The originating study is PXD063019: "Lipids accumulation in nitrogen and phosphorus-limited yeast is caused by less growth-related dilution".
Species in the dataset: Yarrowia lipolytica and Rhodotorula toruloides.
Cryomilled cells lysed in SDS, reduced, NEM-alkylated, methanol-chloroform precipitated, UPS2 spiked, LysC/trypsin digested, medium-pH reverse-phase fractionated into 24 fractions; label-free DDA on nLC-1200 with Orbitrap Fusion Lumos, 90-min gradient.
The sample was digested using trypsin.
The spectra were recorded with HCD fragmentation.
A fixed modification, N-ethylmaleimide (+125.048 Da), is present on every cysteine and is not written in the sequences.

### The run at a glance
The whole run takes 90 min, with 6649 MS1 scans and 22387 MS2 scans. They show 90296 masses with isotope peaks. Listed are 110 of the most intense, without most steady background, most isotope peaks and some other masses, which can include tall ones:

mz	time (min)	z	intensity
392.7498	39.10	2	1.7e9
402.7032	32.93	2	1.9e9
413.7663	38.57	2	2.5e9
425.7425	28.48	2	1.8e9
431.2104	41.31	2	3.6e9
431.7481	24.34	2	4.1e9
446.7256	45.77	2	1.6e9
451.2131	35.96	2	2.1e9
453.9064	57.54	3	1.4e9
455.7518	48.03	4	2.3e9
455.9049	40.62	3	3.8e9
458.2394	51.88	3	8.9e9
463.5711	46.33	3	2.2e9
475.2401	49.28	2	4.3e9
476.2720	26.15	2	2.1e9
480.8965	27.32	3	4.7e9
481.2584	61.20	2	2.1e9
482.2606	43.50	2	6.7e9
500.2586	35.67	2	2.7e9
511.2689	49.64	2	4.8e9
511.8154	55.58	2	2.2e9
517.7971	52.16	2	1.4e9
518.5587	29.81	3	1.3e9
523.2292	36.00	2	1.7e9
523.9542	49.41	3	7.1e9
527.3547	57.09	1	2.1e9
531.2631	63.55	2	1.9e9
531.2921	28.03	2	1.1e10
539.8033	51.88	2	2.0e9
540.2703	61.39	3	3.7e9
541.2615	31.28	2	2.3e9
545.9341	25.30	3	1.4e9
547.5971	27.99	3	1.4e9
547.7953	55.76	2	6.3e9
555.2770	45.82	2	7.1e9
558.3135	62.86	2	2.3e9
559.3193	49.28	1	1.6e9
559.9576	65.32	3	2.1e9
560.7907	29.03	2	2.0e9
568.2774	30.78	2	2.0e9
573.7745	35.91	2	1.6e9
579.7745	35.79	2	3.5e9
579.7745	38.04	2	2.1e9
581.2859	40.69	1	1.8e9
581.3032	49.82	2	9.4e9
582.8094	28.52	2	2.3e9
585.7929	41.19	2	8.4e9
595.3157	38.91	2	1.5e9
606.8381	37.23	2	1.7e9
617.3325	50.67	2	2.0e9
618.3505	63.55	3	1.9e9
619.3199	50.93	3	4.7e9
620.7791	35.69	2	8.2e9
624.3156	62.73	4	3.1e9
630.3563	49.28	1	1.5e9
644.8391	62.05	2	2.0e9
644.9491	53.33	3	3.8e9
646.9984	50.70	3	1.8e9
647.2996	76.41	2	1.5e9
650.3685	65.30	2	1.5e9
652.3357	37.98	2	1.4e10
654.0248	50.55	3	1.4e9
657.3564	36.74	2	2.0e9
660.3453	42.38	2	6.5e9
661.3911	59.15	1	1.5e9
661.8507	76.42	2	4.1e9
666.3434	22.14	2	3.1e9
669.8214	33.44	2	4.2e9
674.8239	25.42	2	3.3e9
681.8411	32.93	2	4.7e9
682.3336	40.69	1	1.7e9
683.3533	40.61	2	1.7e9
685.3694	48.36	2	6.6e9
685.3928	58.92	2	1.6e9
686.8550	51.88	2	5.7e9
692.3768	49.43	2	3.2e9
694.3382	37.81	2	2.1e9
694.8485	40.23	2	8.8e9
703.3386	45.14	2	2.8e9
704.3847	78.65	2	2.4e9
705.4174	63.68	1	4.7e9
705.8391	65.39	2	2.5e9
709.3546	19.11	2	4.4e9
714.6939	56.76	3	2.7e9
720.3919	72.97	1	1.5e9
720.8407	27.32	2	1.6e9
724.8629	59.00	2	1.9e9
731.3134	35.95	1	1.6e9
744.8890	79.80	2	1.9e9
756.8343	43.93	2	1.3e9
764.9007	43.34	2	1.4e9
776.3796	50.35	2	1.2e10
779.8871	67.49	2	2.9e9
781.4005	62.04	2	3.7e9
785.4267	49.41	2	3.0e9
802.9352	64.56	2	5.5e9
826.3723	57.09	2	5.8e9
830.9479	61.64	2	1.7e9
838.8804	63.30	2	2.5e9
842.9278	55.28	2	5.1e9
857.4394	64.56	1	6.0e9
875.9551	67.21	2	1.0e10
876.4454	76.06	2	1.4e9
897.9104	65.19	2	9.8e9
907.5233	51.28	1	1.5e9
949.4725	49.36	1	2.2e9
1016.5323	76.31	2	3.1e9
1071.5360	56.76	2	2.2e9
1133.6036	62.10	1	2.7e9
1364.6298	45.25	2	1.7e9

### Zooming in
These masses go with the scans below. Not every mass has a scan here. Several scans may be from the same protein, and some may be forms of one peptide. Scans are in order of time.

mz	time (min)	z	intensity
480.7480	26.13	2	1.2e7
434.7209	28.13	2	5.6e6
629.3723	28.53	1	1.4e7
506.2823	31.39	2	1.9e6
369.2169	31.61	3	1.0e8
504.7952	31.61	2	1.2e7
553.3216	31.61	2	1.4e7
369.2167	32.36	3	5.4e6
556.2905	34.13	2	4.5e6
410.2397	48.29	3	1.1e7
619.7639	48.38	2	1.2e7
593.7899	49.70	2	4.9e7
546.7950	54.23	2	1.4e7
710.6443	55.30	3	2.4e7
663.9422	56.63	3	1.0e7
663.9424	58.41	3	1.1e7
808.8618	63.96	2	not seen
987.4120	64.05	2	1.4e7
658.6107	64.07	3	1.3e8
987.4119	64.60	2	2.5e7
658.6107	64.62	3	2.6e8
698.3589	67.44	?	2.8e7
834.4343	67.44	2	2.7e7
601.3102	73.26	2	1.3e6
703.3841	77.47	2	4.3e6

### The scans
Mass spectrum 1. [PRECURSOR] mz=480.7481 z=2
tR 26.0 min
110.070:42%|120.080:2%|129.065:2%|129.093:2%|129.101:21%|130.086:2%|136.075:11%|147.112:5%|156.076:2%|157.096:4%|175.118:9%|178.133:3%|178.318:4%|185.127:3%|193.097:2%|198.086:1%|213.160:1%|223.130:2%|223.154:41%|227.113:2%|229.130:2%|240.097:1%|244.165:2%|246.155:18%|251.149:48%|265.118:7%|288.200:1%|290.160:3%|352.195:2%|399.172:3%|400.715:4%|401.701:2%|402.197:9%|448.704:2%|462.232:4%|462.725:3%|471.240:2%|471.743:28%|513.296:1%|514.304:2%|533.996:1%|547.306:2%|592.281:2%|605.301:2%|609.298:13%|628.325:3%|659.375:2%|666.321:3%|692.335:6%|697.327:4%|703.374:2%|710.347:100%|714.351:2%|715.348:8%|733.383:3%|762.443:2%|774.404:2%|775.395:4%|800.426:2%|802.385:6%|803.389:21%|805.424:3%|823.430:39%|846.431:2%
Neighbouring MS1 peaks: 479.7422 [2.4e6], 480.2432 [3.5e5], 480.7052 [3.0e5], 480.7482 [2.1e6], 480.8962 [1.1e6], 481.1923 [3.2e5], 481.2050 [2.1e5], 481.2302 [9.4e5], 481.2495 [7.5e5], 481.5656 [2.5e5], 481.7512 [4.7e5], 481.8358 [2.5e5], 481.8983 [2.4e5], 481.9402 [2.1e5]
Top hit: HLTFSEAR (firm, 99%)
Annotation: y6 = 710.347, b2 = 251.149, imm(H) = 110.070, a2 = 223.154, y7 = 823.430, prec-H2O^2+ = 471.743, y2 = 246.155, y5 = 609.298, y1 = 175.118, b6 = 715.348, y6-H2O = 692.335, y4 = 462.232, b6-H2O = 697.327, y7-H2O = 805.424, b3 = 352.195, y2-NH3 = 229.130, imm(F) = 120.080

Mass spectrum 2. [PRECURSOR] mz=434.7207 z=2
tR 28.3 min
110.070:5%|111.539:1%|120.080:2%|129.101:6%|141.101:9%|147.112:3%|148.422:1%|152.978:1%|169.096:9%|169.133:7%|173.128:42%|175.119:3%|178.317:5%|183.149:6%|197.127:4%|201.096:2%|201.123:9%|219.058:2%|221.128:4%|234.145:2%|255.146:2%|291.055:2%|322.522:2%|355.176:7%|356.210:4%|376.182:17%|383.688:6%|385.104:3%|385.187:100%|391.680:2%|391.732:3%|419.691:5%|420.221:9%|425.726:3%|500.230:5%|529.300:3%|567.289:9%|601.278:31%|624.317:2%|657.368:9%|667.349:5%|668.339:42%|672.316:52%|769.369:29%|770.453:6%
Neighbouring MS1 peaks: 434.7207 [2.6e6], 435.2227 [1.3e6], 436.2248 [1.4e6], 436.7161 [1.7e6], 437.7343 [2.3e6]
Top hit: VPATCPR (firm, 99%)
Annotation: y6^2+ = 385.187, y5 = 672.316, y4 = 601.278, y6 = 769.369, y6-H2O^2+ = 376.182, internal PA = 169.096, internal PA-CO = 141.101, a2 = 169.133, y3 = 500.230, b2 = 197.127, y1 = 175.119, y2-NH3 = 255.146

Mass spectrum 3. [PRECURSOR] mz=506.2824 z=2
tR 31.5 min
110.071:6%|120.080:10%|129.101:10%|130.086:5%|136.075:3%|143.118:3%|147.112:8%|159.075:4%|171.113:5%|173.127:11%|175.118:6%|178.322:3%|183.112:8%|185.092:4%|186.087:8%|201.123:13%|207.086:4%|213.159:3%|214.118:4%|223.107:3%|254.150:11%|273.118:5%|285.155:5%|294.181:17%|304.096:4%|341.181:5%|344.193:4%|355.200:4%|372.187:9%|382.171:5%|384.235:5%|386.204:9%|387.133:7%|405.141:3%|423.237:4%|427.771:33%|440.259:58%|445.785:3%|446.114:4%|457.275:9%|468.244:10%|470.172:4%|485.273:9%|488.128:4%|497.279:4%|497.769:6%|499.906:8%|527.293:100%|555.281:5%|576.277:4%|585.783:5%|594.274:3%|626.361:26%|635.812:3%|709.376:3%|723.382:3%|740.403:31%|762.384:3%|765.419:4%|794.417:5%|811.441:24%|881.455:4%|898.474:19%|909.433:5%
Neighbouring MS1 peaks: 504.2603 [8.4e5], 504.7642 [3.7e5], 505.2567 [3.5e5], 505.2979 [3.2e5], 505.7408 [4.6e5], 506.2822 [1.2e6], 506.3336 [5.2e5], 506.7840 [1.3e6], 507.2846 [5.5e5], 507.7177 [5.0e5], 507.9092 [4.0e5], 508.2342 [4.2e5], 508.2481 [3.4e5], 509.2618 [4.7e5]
Top hit: LSANVSPPAR (firm, 99%)
Annotation: y5 = 527.293, y4 = 440.259, y7 = 740.403, y6 = 626.361, y8 = 811.441, y9 = 898.474, b2 = 201.123, b3-H2O = 254.150, a2 = 173.127, b5-NH3 = 468.244, internal SANV = 372.187, b5 = 485.273, b4 = 386.204, a5 = 457.275, b2-H2O = 183.112, internal AN = 186.087, y1 = 175.118, prec-NH3^2+ = 497.769, internal ANV = 285.155, y8-NH3 = 794.417, internal SAN = 273.118, b6-NH3 = 555.281, internal SP = 185.092, y9-NH3 = 881.455, internal SA = 159.075, prec-H2O^2+ = 497.279, internal NV = 214.118, y4-NH3 = 423.237, y7-NH3 = 723.382

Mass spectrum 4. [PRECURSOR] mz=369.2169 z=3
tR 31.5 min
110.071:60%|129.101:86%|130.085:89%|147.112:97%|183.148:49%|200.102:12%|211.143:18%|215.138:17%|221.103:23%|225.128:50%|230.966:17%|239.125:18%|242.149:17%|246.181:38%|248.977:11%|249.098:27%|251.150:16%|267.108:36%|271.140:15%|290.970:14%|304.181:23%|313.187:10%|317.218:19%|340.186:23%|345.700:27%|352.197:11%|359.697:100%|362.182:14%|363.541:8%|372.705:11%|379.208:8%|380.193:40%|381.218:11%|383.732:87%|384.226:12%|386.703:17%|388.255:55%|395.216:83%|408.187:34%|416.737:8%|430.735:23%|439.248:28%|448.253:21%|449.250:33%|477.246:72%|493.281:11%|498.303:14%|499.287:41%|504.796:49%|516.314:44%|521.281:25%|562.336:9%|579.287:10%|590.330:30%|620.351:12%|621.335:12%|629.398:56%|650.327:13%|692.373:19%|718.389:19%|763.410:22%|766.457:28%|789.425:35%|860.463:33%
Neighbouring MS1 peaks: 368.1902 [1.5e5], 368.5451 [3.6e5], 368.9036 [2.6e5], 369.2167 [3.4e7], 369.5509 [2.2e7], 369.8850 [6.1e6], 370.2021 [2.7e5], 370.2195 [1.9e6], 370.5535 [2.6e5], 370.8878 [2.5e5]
Top hit: PLEHLQAAVK (firm, 99%)
Annotation: b6^2+ = 359.697, y1 = 147.112, y1-NH3 = 130.085, y7^2+ = 383.732, y1-H2O = 129.101, b7^2+ = 395.216, b4 = 477.246, imm(H) = 110.071, y6 = 629.398, y4 = 388.255, y9^2+ = 504.796, a2 = 183.148, y5 = 516.314, y5-NH3 = 499.287, internal LEH = 380.193, y2 = 246.181, internal EH = 267.108, b7 = 789.425, b8 = 860.463, a4 = 449.250, b5 = 590.330, y7 = 766.457, y8-H2O^2+ = 439.248, internal EH-H2O = 249.098, b3 = 340.186, b8^2+ = 430.735, y8^2+ = 448.253, y3 = 317.218, b6 = 718.389, b2 = 211.143, b4^2+ = 239.125, internal LQ = 242.149, b7-NH3^2+ = 386.703, internal HL = 251.150, internal QAA = 271.140, internal LEH-H2O = 362.182, internal LQAA = 384.226, internal QA = 200.102, internal LQA = 313.187, a5 = 562.336, internal HLQ = 379.208, prec-NH3^3+ = 363.541

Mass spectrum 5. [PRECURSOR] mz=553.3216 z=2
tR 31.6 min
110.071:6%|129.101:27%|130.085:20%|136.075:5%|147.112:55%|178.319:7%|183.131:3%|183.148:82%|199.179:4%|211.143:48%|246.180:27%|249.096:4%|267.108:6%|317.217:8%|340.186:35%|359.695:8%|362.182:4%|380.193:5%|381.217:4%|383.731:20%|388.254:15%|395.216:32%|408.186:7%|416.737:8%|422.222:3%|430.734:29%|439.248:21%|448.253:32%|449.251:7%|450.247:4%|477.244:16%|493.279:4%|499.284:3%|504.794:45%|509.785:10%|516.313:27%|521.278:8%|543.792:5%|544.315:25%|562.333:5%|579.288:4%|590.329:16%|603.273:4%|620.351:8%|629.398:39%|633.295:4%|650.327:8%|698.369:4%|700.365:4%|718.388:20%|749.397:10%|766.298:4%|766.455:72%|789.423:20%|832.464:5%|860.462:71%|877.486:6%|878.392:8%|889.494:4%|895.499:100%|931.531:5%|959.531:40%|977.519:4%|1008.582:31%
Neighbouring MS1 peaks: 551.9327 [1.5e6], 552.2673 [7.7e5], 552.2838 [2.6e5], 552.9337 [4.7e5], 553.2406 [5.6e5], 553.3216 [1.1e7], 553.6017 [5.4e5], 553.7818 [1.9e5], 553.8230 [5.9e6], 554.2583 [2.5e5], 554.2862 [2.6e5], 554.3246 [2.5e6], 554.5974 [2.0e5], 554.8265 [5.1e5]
Same neutral mass as scan 4, in a different charge state and at about the same time. The peaks in common include that scan's y3, y4, y5, y6, y7, y7^2+, y8^2+ and y9^2+.
Top hit: PLEHLQAAVK (firm, 99%)
Annotation: y8 = 895.499, a2 = 183.148, y7 = 766.455, b8 = 860.462, y1 = 147.112, b2 = 211.143, y9^2+ = 504.794, b9 = 959.531, y6 = 629.398, b3 = 340.186, y8^2+ = 448.253, b7^2+ = 395.216, y9 = 1008.582, b8^2+ = 430.734, y1-H2O = 129.101, y5 = 516.313, y2 = 246.180, prec-H2O^2+ = 544.315, y8-H2O^2+ = 439.248, b6 = 718.388, y7^2+ = 383.731, y1-NH3 = 130.085, b7 = 789.423, b5 = 590.329, b4 = 477.244, y4 = 388.254, b6^2+ = 359.695, y3 = 317.217, a4 = 449.251, internal EH = 267.108, y8-H2O = 877.486, imm(H) = 110.071, a5 = 562.333, a9 = 931.531, a8 = 832.464, internal LEH = 380.193, internal LEH-H2O = 362.182, internal HLQA = 450.247, internal LEHL = 493.279, internal EH-H2O = 249.096, y5-NH3 = 499.284, b8-NH3^2+ = 422.222

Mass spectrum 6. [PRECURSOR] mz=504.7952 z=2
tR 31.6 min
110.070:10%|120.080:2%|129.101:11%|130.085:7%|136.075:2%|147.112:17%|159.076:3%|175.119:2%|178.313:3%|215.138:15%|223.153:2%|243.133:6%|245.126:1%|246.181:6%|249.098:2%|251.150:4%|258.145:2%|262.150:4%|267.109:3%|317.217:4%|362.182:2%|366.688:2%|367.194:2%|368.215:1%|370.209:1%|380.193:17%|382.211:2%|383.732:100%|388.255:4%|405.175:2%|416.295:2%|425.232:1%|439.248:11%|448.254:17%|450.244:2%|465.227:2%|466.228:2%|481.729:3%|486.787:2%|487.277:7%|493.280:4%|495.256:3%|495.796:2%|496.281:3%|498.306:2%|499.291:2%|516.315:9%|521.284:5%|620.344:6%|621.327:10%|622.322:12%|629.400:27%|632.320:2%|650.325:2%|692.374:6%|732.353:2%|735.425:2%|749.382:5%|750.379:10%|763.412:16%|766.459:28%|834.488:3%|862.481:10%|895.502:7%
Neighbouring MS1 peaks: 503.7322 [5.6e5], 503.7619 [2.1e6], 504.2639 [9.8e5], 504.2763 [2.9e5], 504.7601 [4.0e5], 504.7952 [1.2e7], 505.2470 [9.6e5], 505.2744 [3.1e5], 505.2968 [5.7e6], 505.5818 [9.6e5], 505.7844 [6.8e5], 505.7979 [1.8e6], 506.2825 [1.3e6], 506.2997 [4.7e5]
Compared with scan 5, the neutral mass is about 97.05 Da lighter. The two peak together, so the shorter may have broken off the longer in the ion source. The peaks in common include scan 5's y3, y4, y5, y6, y7, y7^2+, y8 and y8^2+. Shifted by that mass: that scan's b3 to 243.133 (b2 here), b4 to 380.193 (b3 here), b5 to 493.280 (b4 here), b7 to 692.374 (b6 here), b8 to 763.412 (b7 here).
Top hit: LEHLQAAVK (firm, 99%)
Annotation: y7^2+ = 383.732, y7 = 766.459, y6 = 629.400, y1 = 147.112, b3 = 380.193, y8^2+ = 448.254, b7 = 763.412, a2 = 215.138, y8-H2O^2+ = 439.248, y1-H2O = 129.101, imm(H) = 110.070, b8 = 862.481, y5 = 516.315, y1-NH3 = 130.085, y8 = 895.502, b6 = 692.374, b2 = 243.133, y2 = 246.181, y3 = 317.217, b4 = 493.280, internal HL = 251.150, y4 = 388.255, a8 = 834.488, internal EH = 267.109, prec-NH3^2+ = 496.281, y5-NH3 = 499.291, b3-H2O = 362.182, internal HLQA = 450.244, internal EH-H2O = 249.098, b7^2+ = 382.211, prec-H2O^2+ = 495.796, internal QAAV = 370.209

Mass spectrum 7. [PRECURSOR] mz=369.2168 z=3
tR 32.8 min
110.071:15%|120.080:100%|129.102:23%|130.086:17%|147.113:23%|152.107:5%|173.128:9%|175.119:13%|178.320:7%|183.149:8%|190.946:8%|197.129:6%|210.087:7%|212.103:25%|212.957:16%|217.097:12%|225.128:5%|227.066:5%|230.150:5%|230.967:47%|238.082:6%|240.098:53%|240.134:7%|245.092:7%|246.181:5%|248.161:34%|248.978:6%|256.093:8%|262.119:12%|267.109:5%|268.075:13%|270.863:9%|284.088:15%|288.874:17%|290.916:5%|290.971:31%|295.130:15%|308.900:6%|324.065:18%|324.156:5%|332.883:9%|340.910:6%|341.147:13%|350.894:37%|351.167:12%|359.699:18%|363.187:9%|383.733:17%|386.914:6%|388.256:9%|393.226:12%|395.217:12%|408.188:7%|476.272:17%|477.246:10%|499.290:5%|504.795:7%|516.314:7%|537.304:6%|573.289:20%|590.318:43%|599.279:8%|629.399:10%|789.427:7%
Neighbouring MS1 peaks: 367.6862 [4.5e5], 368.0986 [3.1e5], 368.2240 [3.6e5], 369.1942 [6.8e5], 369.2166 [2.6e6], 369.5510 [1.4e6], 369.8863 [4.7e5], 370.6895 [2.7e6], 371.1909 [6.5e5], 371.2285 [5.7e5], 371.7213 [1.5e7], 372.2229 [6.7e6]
The same neutral mass as scan 5, at another charge. The peaks in common include that scan's b7^2+, y1, y2, y4, y5, y6, y7^2+ and y9^2+.
Top hit: PLEHLQAAVK (firm, 99%)
Annotation: y1 = 147.113, y1-H2O = 129.102, b6^2+ = 359.699, y7^2+ = 383.733, y1-NH3 = 130.086, imm(H) = 110.071, b7^2+ = 395.217, b4 = 477.246, y6 = 629.399, y4 = 388.256, a2 = 183.149, y9^2+ = 504.795, y5 = 516.314, b7 = 789.427, y2 = 246.181, y5-NH3 = 499.290

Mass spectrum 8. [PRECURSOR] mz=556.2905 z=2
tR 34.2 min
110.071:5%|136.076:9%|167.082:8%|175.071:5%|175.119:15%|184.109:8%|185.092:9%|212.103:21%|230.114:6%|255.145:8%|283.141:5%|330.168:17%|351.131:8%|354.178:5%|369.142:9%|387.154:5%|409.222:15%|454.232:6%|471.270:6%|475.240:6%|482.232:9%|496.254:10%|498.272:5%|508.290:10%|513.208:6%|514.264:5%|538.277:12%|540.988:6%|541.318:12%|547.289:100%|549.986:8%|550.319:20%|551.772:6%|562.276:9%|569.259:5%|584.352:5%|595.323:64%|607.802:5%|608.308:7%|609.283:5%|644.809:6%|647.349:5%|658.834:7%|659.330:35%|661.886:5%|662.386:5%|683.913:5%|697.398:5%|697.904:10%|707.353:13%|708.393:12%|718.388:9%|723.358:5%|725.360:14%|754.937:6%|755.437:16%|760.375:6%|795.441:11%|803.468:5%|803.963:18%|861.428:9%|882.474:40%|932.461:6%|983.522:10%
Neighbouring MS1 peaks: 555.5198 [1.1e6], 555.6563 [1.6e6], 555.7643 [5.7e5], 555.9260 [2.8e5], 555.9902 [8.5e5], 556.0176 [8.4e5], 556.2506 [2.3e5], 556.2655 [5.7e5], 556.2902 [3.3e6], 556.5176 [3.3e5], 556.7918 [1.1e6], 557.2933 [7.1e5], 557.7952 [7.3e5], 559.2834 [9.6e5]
Top hit: QTSSISVAYR (firm, 99%)
Annotation: prec-H2O^2+ = 547.289, y5 = 595.323, y8 = 882.474, b2-H2O = 212.103, y3 = 409.222, y1 = 175.119, y7 = 795.441, y9 = 983.522, y4 = 508.290, imm(Y) = 136.076, b2 = 230.114, b4-NH3 = 387.154, internal SS = 175.071

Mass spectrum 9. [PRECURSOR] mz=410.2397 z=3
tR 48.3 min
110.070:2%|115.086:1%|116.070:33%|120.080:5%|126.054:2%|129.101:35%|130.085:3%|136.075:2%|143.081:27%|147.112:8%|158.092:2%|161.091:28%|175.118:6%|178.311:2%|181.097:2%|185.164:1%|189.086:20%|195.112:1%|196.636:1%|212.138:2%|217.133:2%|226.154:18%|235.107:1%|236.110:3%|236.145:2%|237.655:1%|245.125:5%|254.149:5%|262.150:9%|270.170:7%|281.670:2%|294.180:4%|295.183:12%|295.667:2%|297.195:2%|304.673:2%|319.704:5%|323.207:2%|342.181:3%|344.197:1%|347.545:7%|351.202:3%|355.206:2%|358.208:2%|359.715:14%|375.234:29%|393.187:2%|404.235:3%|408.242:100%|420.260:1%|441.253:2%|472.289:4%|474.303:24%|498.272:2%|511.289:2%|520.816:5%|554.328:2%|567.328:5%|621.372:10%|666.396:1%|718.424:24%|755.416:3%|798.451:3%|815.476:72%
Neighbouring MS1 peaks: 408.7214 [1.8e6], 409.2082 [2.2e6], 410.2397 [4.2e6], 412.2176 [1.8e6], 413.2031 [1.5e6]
Top hit: STPKPPFVLSR (firm, 99%)
Annotation: y7^2+ = 408.242, y7 = 815.476, y3 = 375.234, a2 = 161.091, y6 = 718.424, y4 = 474.303, b2 = 189.086, internal PK = 226.154, y6^2+ = 359.715, y5 = 621.372, y2 = 262.150, y9^3+ = 347.545, y1 = 175.118, imm(F) = 120.080, y9^2+ = 520.816, y2-NH3 = 245.125, internal PKPPF = 567.328, y8^2+ = 472.289, y7-NH3 = 798.451, prec-H2O^3+ = 404.235, y6-NH3^2+ = 351.202, internal PPF = 342.181, b6^2+ = 304.673, b5 = 511.289, b6-H2O^2+ = 295.667, y3-NH3 = 358.208, y1-NH3 = 158.092, internal PKP = 323.207, y4^2+ = 237.655, internal PKPP = 420.260, internal PKPPFV = 666.396, internal PFV = 344.197, internal PP = 195.112

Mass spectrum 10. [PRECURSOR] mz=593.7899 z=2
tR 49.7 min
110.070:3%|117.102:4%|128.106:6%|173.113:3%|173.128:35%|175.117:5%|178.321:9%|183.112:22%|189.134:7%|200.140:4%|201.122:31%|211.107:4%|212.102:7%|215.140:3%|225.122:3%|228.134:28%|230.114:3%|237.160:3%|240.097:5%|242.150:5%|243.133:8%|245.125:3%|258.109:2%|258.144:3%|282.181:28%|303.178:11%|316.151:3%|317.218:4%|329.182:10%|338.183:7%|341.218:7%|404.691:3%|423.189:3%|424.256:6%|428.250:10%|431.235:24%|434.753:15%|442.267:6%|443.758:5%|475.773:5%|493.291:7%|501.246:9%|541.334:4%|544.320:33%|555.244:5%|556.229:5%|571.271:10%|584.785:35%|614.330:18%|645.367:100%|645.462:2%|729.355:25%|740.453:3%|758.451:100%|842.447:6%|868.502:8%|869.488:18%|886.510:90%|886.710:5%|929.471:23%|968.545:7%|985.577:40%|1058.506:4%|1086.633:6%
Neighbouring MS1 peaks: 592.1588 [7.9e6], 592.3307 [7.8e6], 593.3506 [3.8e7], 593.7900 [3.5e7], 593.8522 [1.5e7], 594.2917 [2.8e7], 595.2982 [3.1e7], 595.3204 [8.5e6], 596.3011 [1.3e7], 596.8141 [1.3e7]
Top hit: QESLDLYYR (firm, 99%)
Annotation: prec-H2O^2+ = 584.785, y5 = 729.355, y7 = 929.471, y4 = 614.330, y3 = 501.246, y2 = 338.183, y6 = 842.447, b5-H2O = 555.244, b2-H2O = 240.097, b5-NH3 = 556.229, y1 = 175.117, y8 = 1058.506, a2 = 230.114, b2 = 258.109

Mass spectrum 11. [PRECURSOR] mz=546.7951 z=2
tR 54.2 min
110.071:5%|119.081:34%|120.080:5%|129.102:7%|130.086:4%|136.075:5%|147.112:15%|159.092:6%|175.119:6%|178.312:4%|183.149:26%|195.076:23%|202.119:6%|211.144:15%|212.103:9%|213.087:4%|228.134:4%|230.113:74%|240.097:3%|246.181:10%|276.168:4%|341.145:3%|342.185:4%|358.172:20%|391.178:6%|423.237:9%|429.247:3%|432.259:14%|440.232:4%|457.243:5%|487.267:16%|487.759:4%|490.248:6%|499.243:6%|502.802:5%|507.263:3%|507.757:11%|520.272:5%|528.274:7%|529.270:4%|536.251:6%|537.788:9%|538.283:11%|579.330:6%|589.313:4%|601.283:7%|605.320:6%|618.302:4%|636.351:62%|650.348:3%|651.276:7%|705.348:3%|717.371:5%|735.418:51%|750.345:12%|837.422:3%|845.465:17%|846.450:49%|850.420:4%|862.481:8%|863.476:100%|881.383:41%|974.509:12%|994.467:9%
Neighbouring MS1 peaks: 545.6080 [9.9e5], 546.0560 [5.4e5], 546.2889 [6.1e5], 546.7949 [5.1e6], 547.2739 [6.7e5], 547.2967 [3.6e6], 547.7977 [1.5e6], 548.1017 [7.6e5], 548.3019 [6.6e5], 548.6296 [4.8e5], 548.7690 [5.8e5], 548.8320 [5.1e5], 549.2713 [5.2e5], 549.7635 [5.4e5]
Top hit: TQQVGFWVK (firm, 99%)
Annotation: y7 = 863.476, b2 = 230.113, y5 = 636.351, y6 = 735.418, y7-NH3 = 846.450, b3 = 358.172, y1 = 147.112, y3 = 432.259, y8-NH3 = 974.509, prec-NH3^2+ = 538.283, y2 = 246.181, b2-H2O = 212.103, prec-H2O^2+ = 537.788, y1-H2O = 129.102, y4 = 579.330, internal VGFW = 490.248, internal GFW = 391.178, imm(W) = 159.092, a2 = 202.119, imm(F) = 120.080, b4 = 457.243, y1-NH3 = 130.086, y8-NH3^2+ = 487.759, b2-NH3 = 213.087, internal QV = 228.134, b3-NH3 = 341.145, a4 = 429.247

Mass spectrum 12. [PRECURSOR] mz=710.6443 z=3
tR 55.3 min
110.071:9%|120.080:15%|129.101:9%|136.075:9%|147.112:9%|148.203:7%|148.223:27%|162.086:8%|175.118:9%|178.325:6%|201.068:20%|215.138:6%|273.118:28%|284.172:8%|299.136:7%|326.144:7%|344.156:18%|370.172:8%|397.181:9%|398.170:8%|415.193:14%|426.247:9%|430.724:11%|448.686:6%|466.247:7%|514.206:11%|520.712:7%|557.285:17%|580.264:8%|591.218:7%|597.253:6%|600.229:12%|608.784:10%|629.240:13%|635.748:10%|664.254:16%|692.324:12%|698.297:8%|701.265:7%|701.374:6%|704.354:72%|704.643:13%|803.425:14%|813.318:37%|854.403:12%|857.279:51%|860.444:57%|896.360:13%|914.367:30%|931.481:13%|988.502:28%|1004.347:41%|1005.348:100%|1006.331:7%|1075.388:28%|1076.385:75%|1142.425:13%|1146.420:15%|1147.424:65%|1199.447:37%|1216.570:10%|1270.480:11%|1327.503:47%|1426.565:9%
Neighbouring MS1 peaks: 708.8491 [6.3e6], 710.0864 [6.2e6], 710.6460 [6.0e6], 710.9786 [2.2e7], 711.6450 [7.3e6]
Top hit: RECPSDTCGAGVFMAAHK (firm, 99%)
Annotation: y6 = 704.354, y8 = 860.444, b11 = 1327.503, b9 = 1199.447, b6 = 813.318, b7 = 914.367, y10 = 988.502, y5 = 557.285, b11^2+ = 664.254, imm(F) = 120.080, y7 = 803.425, y9 = 931.481, b7-H2O = 896.360, b8 = 1142.425, prec-H2O^3+ = 704.643, b9^2+ = 600.229, y8^2+ = 430.724, b10 = 1270.480, b3 = 514.206, b10^2+ = 635.748, y11^2+ = 608.784, y11 = 1216.570, b12 = 1426.565, y4 = 426.247, imm(H) = 110.071, y1 = 147.112, y1-H2O = 129.101, y2 = 284.172, b5 = 698.297, y9^2+ = 466.247, b9-H2O^2+ = 591.218, b7-H2O^2+ = 448.686

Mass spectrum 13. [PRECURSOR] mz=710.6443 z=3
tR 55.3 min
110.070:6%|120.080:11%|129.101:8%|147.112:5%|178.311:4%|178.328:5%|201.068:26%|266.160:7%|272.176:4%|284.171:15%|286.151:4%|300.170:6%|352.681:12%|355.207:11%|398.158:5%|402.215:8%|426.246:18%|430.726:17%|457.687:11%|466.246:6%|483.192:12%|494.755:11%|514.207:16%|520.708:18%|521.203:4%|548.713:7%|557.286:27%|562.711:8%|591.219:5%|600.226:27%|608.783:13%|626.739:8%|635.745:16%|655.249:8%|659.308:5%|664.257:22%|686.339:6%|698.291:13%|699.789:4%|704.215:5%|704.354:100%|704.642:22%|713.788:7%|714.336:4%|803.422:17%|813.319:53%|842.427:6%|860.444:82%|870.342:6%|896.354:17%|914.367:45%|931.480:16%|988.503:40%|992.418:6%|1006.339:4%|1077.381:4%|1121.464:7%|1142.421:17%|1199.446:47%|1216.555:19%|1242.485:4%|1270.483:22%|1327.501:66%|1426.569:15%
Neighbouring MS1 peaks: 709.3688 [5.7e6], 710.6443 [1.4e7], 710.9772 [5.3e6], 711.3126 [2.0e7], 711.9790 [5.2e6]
The same precursor as scan 12 and at about the same time. Shared peaks include that scan's y7, y8, y8^2+, y9, y9^2+, y10, y11 and y11^2+.
Top hit: RECPSDTCGAGVFMAAHK (firm, 99%)
Annotation: y6 = 704.354, y8 = 860.444, b11 = 1327.501, b6 = 813.319, b9 = 1199.446, b7 = 914.367, y10 = 988.503, b9^2+ = 600.226, y5 = 557.286, b11^2+ = 664.257, prec-H2O^3+ = 704.642, b10 = 1270.483, y11 = 1216.555, y4 = 426.246, y8^2+ = 430.726, b7-H2O = 896.354, b8 = 1142.421, y7 = 803.422, b3 = 514.207, b10^2+ = 635.745, y9 = 931.480, b12 = 1426.569, y2 = 284.171, y11^2+ = 608.783, b5 = 698.291, y6^2+ = 352.681, imm(F) = 120.080, y3 = 355.207, b7^2+ = 457.687, y10^2+ = 494.755, b11-H2O^2+ = 655.249, y7^2+ = 402.215, b10-H2O^2+ = 626.739, y1-H2O = 129.101, b8-H2O^2+ = 562.711, b12^2+ = 713.788, y2-H2O = 266.160, b17^2+ = 992.418, y9^2+ = 466.246, imm(H) = 110.070, y1 = 147.112, y12^2+ = 659.308, b6-H2O^2+ = 398.158, b9-H2O^2+ = 591.219, a10 = 1242.485, b2 = 286.151

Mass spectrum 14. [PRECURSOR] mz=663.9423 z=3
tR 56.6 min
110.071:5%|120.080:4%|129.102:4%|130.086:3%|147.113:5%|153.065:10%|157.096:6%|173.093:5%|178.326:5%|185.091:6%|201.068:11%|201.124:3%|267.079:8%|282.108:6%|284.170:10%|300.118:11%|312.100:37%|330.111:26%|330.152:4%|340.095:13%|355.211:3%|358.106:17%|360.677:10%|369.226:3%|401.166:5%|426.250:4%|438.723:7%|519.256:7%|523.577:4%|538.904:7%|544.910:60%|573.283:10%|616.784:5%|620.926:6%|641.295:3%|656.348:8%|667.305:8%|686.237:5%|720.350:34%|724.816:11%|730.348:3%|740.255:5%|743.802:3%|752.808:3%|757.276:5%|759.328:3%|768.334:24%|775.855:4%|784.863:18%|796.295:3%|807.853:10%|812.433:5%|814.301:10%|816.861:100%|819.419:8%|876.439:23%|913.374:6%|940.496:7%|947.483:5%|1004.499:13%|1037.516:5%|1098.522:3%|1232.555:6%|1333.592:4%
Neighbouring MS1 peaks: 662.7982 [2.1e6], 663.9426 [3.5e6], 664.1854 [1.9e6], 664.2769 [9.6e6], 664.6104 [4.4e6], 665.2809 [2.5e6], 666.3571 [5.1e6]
Relative to scan 12, this peptide measures about 140.11 Da lighter. Recurring here: that scan's y1, y2 and y4. Shifted by that mass, divided by the ion's charge: scan 12's y8 to 720.350 (y6 here), y8^2+ to 360.677 (y6^2+ here).
Top hit: ECPSDTCGAGVFM[+15.9949]AAHK (firm, 99%)
Annotation: y15^2+ = 816.861, y15^3+ = 544.910, y6 = 720.350, a2 = 330.111, y14^2+ = 768.334, y8 = 876.439, y15-CH4SO^2+ = 784.863, b2 = 358.106, y10 = 1004.499, b2-H2O = 340.095, y13^2+ = 724.816, internal PSD = 300.118, y6^2+ = 360.677, y5 = 573.283, y2 = 284.170, y15-H2O^2+ = 807.853, y12^2+ = 667.305, y6-CH4SO = 656.348, y7 = 819.419, y10-CH4SO = 940.496, y8^2+ = 438.723, internal PS = 185.091, y11 = 1232.555, internal PSD-H2O = 282.108, y16^3+ = 620.926, internal GV = 157.096, internal PSDT = 401.166, b6-H2O = 740.255, y1 = 147.113, imm(H) = 110.071, y9 = 947.483, y11^2+ = 616.784, imm(F) = 120.080, y4 = 426.250, y12 = 1333.592, y1-H2O = 129.102, y1-NH3 = 130.086, y14-H2O^2+ = 759.328, y3 = 355.211

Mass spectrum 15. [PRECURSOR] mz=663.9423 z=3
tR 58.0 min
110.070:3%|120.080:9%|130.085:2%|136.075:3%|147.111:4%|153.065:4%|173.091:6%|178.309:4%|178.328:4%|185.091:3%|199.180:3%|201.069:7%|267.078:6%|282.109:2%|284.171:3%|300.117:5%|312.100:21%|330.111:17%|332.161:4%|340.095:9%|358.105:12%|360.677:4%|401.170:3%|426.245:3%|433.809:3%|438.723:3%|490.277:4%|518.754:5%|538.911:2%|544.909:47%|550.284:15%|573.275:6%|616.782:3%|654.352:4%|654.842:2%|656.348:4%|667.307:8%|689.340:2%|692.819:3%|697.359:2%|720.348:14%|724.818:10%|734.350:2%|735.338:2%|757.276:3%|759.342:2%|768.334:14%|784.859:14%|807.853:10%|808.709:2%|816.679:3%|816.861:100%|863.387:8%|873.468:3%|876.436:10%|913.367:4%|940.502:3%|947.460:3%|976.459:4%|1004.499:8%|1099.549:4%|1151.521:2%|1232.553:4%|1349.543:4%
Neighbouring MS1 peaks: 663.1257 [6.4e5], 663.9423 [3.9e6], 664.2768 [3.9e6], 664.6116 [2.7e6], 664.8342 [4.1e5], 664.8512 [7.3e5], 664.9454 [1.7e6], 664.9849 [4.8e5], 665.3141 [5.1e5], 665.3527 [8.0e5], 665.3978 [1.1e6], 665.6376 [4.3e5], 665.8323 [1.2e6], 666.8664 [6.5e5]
Same precursor as scan 14. Recurring here: scan 14's y10, y11, y11^2+, y12^2+, y13^2+, y14^2+, y15^2+ and y15^3+.
Top hit: ECPSDTCGAGVFM[+15.9949]AAHK (firm, 99%)
Annotation: y15^2+ = 816.861, y15^3+ = 544.909, a2 = 330.111, y6 = 720.348, y14^2+ = 768.334, y15-CH4SO^2+ = 784.859, b2 = 358.105, y15-H2O^2+ = 807.853, y8 = 876.436, y13^2+ = 724.818, b2-H2O = 340.095, imm(F) = 120.080, y10 = 1004.499, y12^2+ = 667.307, y5 = 573.275, internal PSD = 300.117, y11 = 1232.553, y6^2+ = 360.677, y6-CH4SO = 656.348, y1 = 147.111, y13-CH4SO^2+ = 692.819, y10-CH4SO = 940.502, y11^2+ = 616.782, y8^2+ = 438.723, internal PS = 185.091, imm(H) = 110.070, y4 = 426.245, y2 = 284.171, y1-NH3 = 130.085, internal PSD-H2O = 282.109

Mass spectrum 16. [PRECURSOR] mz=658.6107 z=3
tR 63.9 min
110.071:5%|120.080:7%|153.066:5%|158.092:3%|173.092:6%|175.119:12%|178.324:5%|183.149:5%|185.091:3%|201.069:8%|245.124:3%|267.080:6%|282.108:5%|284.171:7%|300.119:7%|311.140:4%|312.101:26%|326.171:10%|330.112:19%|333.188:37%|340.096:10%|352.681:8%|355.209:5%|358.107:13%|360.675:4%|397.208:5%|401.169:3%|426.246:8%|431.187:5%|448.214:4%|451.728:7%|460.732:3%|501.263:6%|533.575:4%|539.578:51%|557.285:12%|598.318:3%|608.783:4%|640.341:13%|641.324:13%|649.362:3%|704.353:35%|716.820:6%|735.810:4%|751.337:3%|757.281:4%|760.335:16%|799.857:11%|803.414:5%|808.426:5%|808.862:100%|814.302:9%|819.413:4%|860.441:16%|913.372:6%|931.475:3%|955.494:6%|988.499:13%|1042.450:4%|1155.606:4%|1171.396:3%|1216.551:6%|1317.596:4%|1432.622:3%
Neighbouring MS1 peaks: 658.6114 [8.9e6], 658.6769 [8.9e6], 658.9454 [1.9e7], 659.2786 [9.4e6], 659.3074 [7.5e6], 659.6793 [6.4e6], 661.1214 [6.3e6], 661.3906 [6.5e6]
Against scan 14, the neutral mass is about 15.99 Da lighter. Recurring here: scan 14's b2, y2, y3 and y4. Moved by the same mass, divided by the ion's charge: scan 14's y5 to 557.285, y6 to 704.353, y6^2+ to 352.681, y7 to 803.414, y8 to 860.441.
Top hit: ECPSDTCGAGVFMAAHK (firm, 99%)
Annotation: y15^2+ = 808.862, y15^3+ = 539.578, y6 = 704.353, a2 = 330.112, y14^2+ = 760.335, y8 = 860.441, b2 = 358.107, y10 = 988.499, y5 = 557.285, y15-H2O^2+ = 799.857, b2-H2O = 340.096, y4 = 426.246, y6^2+ = 352.681, internal PSD = 300.119, imm(F) = 120.080, y2 = 284.171, y11 = 1216.551, y13^2+ = 716.820, y3 = 355.209, internal PSD-H2O = 282.108, imm(H) = 110.071, y7 = 803.414, y11^2+ = 608.783, y12 = 1317.596, b10 = 1171.396, y13 = 1432.622, y9 = 931.475, internal PS = 185.091, internal PSDT = 401.169, y14-H2O^2+ = 751.337

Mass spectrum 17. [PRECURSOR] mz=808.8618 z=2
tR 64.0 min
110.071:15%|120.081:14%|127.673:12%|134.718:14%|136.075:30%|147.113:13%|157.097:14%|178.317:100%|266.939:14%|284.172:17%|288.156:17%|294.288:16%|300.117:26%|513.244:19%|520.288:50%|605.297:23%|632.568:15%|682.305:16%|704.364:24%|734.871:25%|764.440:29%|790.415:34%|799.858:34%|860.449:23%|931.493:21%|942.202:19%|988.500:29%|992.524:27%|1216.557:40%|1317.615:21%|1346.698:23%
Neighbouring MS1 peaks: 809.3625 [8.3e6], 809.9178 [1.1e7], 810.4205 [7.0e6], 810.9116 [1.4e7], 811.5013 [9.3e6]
Against scan 16, this peptide measures about 357.10 Da lighter. Shared peaks include that scan's y2, y6, y8, y9, y10, y11 and y12.
Top hit: PSDTCGAGVFMAAHK (firm, 99%)
Annotation: y11 = 1216.557, prec-H2O^2+ = 799.858, y10 = 988.500, b3 = 300.117, y6 = 704.364, y8 = 860.449, y9 = 931.493, y12 = 1317.615, y2 = 284.172, imm(H) = 110.071, a2 = 157.097, imm(F) = 120.081, y1 = 147.113

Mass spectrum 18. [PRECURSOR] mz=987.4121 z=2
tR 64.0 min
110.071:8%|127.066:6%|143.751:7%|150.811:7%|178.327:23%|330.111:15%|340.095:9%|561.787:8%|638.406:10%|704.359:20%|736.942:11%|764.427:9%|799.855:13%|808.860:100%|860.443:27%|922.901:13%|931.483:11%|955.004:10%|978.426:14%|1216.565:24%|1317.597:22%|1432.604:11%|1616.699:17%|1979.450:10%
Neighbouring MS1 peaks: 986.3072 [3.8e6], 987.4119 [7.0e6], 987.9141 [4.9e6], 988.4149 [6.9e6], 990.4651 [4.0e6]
Same neutral mass as scan 16, at another charge and at about the same time. The peaks in common include scan 16's y6, y8, y9, y11, y12 and y15^2+.
Top hit: ECPSDTCGAGVFMAAHK (good, 90%)
Annotation: y15^2+ = 808.860, y8 = 860.443, y11 = 1216.565, y12 = 1317.597, y6 = 704.359, y15 = 1616.699, a2 = 330.111, prec-H2O^2+ = 978.426, y16^2+ = 922.901, y15-H2O^2+ = 799.855, y9 = 931.483, b2-H2O = 340.095, imm(H) = 110.071

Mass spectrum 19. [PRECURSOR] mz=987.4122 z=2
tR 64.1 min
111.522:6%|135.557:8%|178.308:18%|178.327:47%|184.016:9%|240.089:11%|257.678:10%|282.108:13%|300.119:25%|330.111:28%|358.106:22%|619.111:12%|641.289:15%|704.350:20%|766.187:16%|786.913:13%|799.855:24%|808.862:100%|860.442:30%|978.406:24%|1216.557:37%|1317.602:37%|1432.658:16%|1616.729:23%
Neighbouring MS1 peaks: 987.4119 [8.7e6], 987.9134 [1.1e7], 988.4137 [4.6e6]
Same precursor as scan 18 and at about the same time. The peaks in common include that scan's y6, y8, y11, y12, y15 and y15^2+.
Top hit: ECPSDTCGAGVFMAAHK (good, 90%)
Annotation: y15^2+ = 808.862, y11 = 1216.557, y12 = 1317.602, y8 = 860.442, a2 = 330.111, internal PSD = 300.119, prec-H2O^2+ = 978.406, y15-H2O^2+ = 799.855, y15 = 1616.729, b2 = 358.106, y6 = 704.350, internal PSD-H2O = 282.108

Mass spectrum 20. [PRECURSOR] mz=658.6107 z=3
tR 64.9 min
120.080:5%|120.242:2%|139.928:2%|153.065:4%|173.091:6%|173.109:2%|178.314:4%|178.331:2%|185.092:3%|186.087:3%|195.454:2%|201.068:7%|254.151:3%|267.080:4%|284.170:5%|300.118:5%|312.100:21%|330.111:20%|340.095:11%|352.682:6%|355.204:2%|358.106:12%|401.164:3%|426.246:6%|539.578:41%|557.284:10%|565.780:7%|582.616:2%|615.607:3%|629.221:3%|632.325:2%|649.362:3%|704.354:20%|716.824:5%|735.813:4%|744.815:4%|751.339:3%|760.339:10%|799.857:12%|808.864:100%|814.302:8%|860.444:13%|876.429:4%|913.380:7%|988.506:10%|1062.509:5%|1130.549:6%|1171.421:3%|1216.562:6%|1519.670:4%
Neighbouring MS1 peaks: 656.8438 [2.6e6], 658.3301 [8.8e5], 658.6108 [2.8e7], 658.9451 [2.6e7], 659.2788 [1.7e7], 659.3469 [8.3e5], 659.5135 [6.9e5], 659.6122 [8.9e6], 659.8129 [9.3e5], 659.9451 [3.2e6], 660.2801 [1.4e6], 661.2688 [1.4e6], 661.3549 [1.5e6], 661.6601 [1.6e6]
Same precursor as scan 16. The peaks in common include that scan's y6^2+, y8, y10, y11, y13^2+, y14^2+, y15^2+ and y15^3+.
Top hit: ECPSDTCGAGVFMAAHK (firm, 99%)
Annotation: y15^2+ = 808.864, y15^3+ = 539.578, a2 = 330.111, y6 = 704.354, y8 = 860.444, y15-H2O^2+ = 799.857, b2 = 358.106, b2-H2O = 340.095, y14^2+ = 760.339, y5 = 557.284, y10 = 988.506, y4 = 426.246, y6^2+ = 352.682, y11 = 1216.562, y2 = 284.170, internal PSD = 300.118, imm(F) = 120.080, y13^2+ = 716.824, y14 = 1519.670, internal PSDTC = 629.221, y14-H2O^2+ = 751.339, internal PS = 185.092, internal PSDT = 401.164, internal GAG = 186.087, y3 = 355.204

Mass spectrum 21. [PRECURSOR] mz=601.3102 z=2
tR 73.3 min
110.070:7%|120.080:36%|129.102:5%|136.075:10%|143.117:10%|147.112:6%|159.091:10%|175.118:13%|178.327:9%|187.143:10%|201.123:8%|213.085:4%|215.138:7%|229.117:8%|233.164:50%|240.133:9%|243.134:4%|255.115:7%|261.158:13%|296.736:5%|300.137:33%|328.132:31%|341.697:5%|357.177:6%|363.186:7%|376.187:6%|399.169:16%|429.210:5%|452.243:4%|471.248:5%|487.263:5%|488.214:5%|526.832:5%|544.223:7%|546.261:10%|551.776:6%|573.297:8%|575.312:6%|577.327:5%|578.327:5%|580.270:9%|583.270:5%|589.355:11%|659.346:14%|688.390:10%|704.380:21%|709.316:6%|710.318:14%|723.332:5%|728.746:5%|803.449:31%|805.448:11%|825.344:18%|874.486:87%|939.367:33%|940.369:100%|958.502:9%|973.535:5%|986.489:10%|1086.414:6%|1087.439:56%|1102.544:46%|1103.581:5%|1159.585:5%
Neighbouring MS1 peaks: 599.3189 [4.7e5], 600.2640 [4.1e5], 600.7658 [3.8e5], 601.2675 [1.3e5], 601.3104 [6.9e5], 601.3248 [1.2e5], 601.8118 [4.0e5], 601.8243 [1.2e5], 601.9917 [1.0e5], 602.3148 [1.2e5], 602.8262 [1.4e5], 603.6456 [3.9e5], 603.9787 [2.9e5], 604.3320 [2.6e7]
Top hit: VCAVDLLTDK (firm, 99%)
Annotation: y8 = 874.486, y9 = 1102.544, a2 = 300.137, b2 = 328.132, y7 = 803.449, y6 = 704.380, b3 = 399.169, y5 = 589.355, y3 = 363.186, y1 = 147.112, y9^2+ = 551.776, y1-H2O = 129.102

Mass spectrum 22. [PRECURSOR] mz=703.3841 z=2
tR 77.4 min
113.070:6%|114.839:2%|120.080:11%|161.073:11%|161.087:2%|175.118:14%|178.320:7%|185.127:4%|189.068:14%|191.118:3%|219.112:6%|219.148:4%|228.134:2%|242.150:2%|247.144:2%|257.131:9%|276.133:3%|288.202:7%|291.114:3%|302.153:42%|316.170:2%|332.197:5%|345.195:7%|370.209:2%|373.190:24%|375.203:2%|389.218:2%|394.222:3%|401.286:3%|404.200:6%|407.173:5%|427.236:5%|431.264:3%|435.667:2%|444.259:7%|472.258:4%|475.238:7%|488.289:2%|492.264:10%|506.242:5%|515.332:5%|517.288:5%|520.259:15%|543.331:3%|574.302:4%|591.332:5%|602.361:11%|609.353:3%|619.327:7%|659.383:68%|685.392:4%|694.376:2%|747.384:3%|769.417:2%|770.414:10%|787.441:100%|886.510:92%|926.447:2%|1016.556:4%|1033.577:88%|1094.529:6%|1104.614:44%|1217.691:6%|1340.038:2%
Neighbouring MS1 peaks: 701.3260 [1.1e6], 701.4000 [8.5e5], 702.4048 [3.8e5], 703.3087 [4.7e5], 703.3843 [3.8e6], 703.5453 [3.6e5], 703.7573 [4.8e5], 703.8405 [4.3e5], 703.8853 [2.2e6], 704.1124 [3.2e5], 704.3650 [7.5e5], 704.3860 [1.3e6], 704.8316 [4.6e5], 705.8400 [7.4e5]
Top hit: none found

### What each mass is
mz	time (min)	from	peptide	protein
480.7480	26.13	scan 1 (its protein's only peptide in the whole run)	HLTFSEAR	Flap endonuclease 1 (A0A0K3CNS9) (rests on one peptide)
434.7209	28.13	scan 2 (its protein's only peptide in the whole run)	VPATCPR	NAD-dependent protein deacetylase (A0A2S9ZWY8) (rests on one peptide)
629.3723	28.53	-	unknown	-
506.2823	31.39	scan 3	LSANVSPPAR	Galactosyltransferase-domain containing protein (A0A0K3CAG9)
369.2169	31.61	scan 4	PLEHLQAAVK	Peroxisomal biogenesis factor 11 (A0A2T0AAL5)
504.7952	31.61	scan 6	LEHLQAAVK	Peroxisomal biogenesis factor 11 (A0A2T0AAL5)
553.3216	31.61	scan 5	PLEHLQAAVK	Peroxisomal biogenesis factor 11 (A0A2T0AAL5)
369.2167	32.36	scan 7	PLEHLQAAVK	Peroxisomal biogenesis factor 11 (A0A2T0AAL5)
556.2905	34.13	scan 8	QTSSISVAYR	Galactosyltransferase-domain containing protein (A0A0K3CAG9)
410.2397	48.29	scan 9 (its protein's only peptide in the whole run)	STPKPPFVLSR	Putative ATP binding protein (A0A2T0AIP2) (rests on one peptide)
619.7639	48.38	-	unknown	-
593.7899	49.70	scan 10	QESLDLYYR	BY PROTMAP: gi|472586959|gb|EMS24458.1| vacuolar protein sorting protein DigA [Rhodosporidium toruloides NP11] gi|647394857|emb|CDR36091.1| RHTO0S01e14070g1_1 [Rhodosporidium toruloides] (A0A0K3CGV2)
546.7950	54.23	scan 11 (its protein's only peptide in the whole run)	TQQVGFWVK	BY PROTMAP: gi|472587806|gb|EMS25302.1| Sit4-associated protein [Rhodosporidium toruloides NP11] gi|647398866|emb|CDR43112.1| RHTO0S07e08438g1_1 [Rhodosporidium toruloides] (A0A0K3CLF2) (rests on one peptide)
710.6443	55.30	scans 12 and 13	RECPSDTCGAGVFMAAHK	BY PROTMAP: gi|472583611|gb|EMS21244.1| small subunit ribosomal protein S27Ae [Rhodosporidium toruloides NP11] gi|647396970|emb|CDR39730.1| RHTO0S04e08350g1_1 [Rhodosporidium toruloides] (A0A0K3C6J0)
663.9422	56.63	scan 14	ECPSDTCGAGVFM[+15.9949]AAHK	BY PROTMAP: gi|472583611|gb|EMS21244.1| small subunit ribosomal protein S27Ae [Rhodosporidium toruloides NP11] gi|647396970|emb|CDR39730.1| RHTO0S04e08350g1_1 [Rhodosporidium toruloides] (A0A0K3C6J0)
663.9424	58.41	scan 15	ECPSDTCGAGVFM[+15.9949]AAHK	BY PROTMAP: gi|472583611|gb|EMS21244.1| small subunit ribosomal protein S27Ae [Rhodosporidium toruloides NP11] gi|647396970|emb|CDR39730.1| RHTO0S04e08350g1_1 [Rhodosporidium toruloides] (A0A0K3C6J0)
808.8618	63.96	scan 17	PSDTCGAGVFMAAHK	BY PROTMAP: gi|472583611|gb|EMS21244.1| small subunit ribosomal protein S27Ae [Rhodosporidium toruloides NP11] gi|647396970|emb|CDR39730.1| RHTO0S04e08350g1_1 [Rhodosporidium toruloides] (A0A0K3C6J0)
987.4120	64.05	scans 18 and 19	ECPSDTCGAGVFMAAHK	BY PROTMAP: gi|472583611|gb|EMS21244.1| small subunit ribosomal protein S27Ae [Rhodosporidium toruloides NP11] gi|647396970|emb|CDR39730.1| RHTO0S04e08350g1_1 [Rhodosporidium toruloides] (A0A0K3C6J0)
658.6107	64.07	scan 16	ECPSDTCGAGVFMAAHK	BY PROTMAP: gi|472583611|gb|EMS21244.1| small subunit ribosomal protein S27Ae [Rhodosporidium toruloides NP11] gi|647396970|emb|CDR39730.1| RHTO0S04e08350g1_1 [Rhodosporidium toruloides] (A0A0K3C6J0)
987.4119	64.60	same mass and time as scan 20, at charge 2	ECPSDTCGAGVFMAAHK	BY PROTMAP: gi|472583611|gb|EMS21244.1| small subunit ribosomal protein S27Ae [Rhodosporidium toruloides NP11] gi|647396970|emb|CDR39730.1| RHTO0S04e08350g1_1 [Rhodosporidium toruloides] (A0A0K3C6J0)
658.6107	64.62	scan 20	ECPSDTCGAGVFMAAHK	BY PROTMAP: gi|472583611|gb|EMS21244.1| small subunit ribosomal protein S27Ae [Rhodosporidium toruloides NP11] gi|647396970|emb|CDR39730.1| RHTO0S04e08350g1_1 [Rhodosporidium toruloides] (A0A0K3C6J0)
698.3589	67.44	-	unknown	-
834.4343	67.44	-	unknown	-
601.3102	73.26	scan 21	VCAVDLLTDK	BY PROTMAP: gi|472586959|gb|EMS24458.1| vacuolar protein sorting protein DigA [Rhodosporidium toruloides NP11] gi|647394857|emb|CDR36091.1| RHTO0S01e14070g1_1 [Rhodosporidium toruloides] (A0A0K3CGV2)
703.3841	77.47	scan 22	unknown	-

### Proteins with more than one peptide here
- Scans 3 and 8: 2 peptides of Galactosyltransferase-domain containing protein (FGENESH: predicted gene_2.672, A0A0K3CAG9). These scans cover residues 267-276 and 322-331 of its 1090 residues.
- Scans 4, 5, 6 and 7: 2 peptides of Peroxisomal biogenesis factor 11 (AAT19DRAFT_14061, A0A2T0AAL5). These scans cover residues 76-85 of its 248 residues.
- Scans 10 and 21: 2 peptides of BY PROTMAP: gi|472586959|gb|EMS24458.1| vacuolar protein sorting protein DigA [Rhodosporidium toruloides NP11] gi|647394857|emb|CDR36091.1| RHTO0S01e14070g1_1 [Rhodosporidium toruloides] (FGENESH: predicted gene_9.141, A0A0K3CGV2). These scans cover residues 431-440 and 683-691 of its 1140 residues.
- Scans 12, 13, 14, 15, 16, 17, 18, 19 and 20: 3 peptides of BY PROTMAP: gi|472583611|gb|EMS21244.1| small subunit ribosomal protein S27Ae [Rhodosporidium toruloides NP11] gi|647396970|emb|CDR39730.1| RHTO0S04e08350g1_1 [Rhodosporidium toruloides] (FGENESH: predicted gene_1.339, A0A0K3C6J0). These scans cover residues 120-137 of its 153 residues.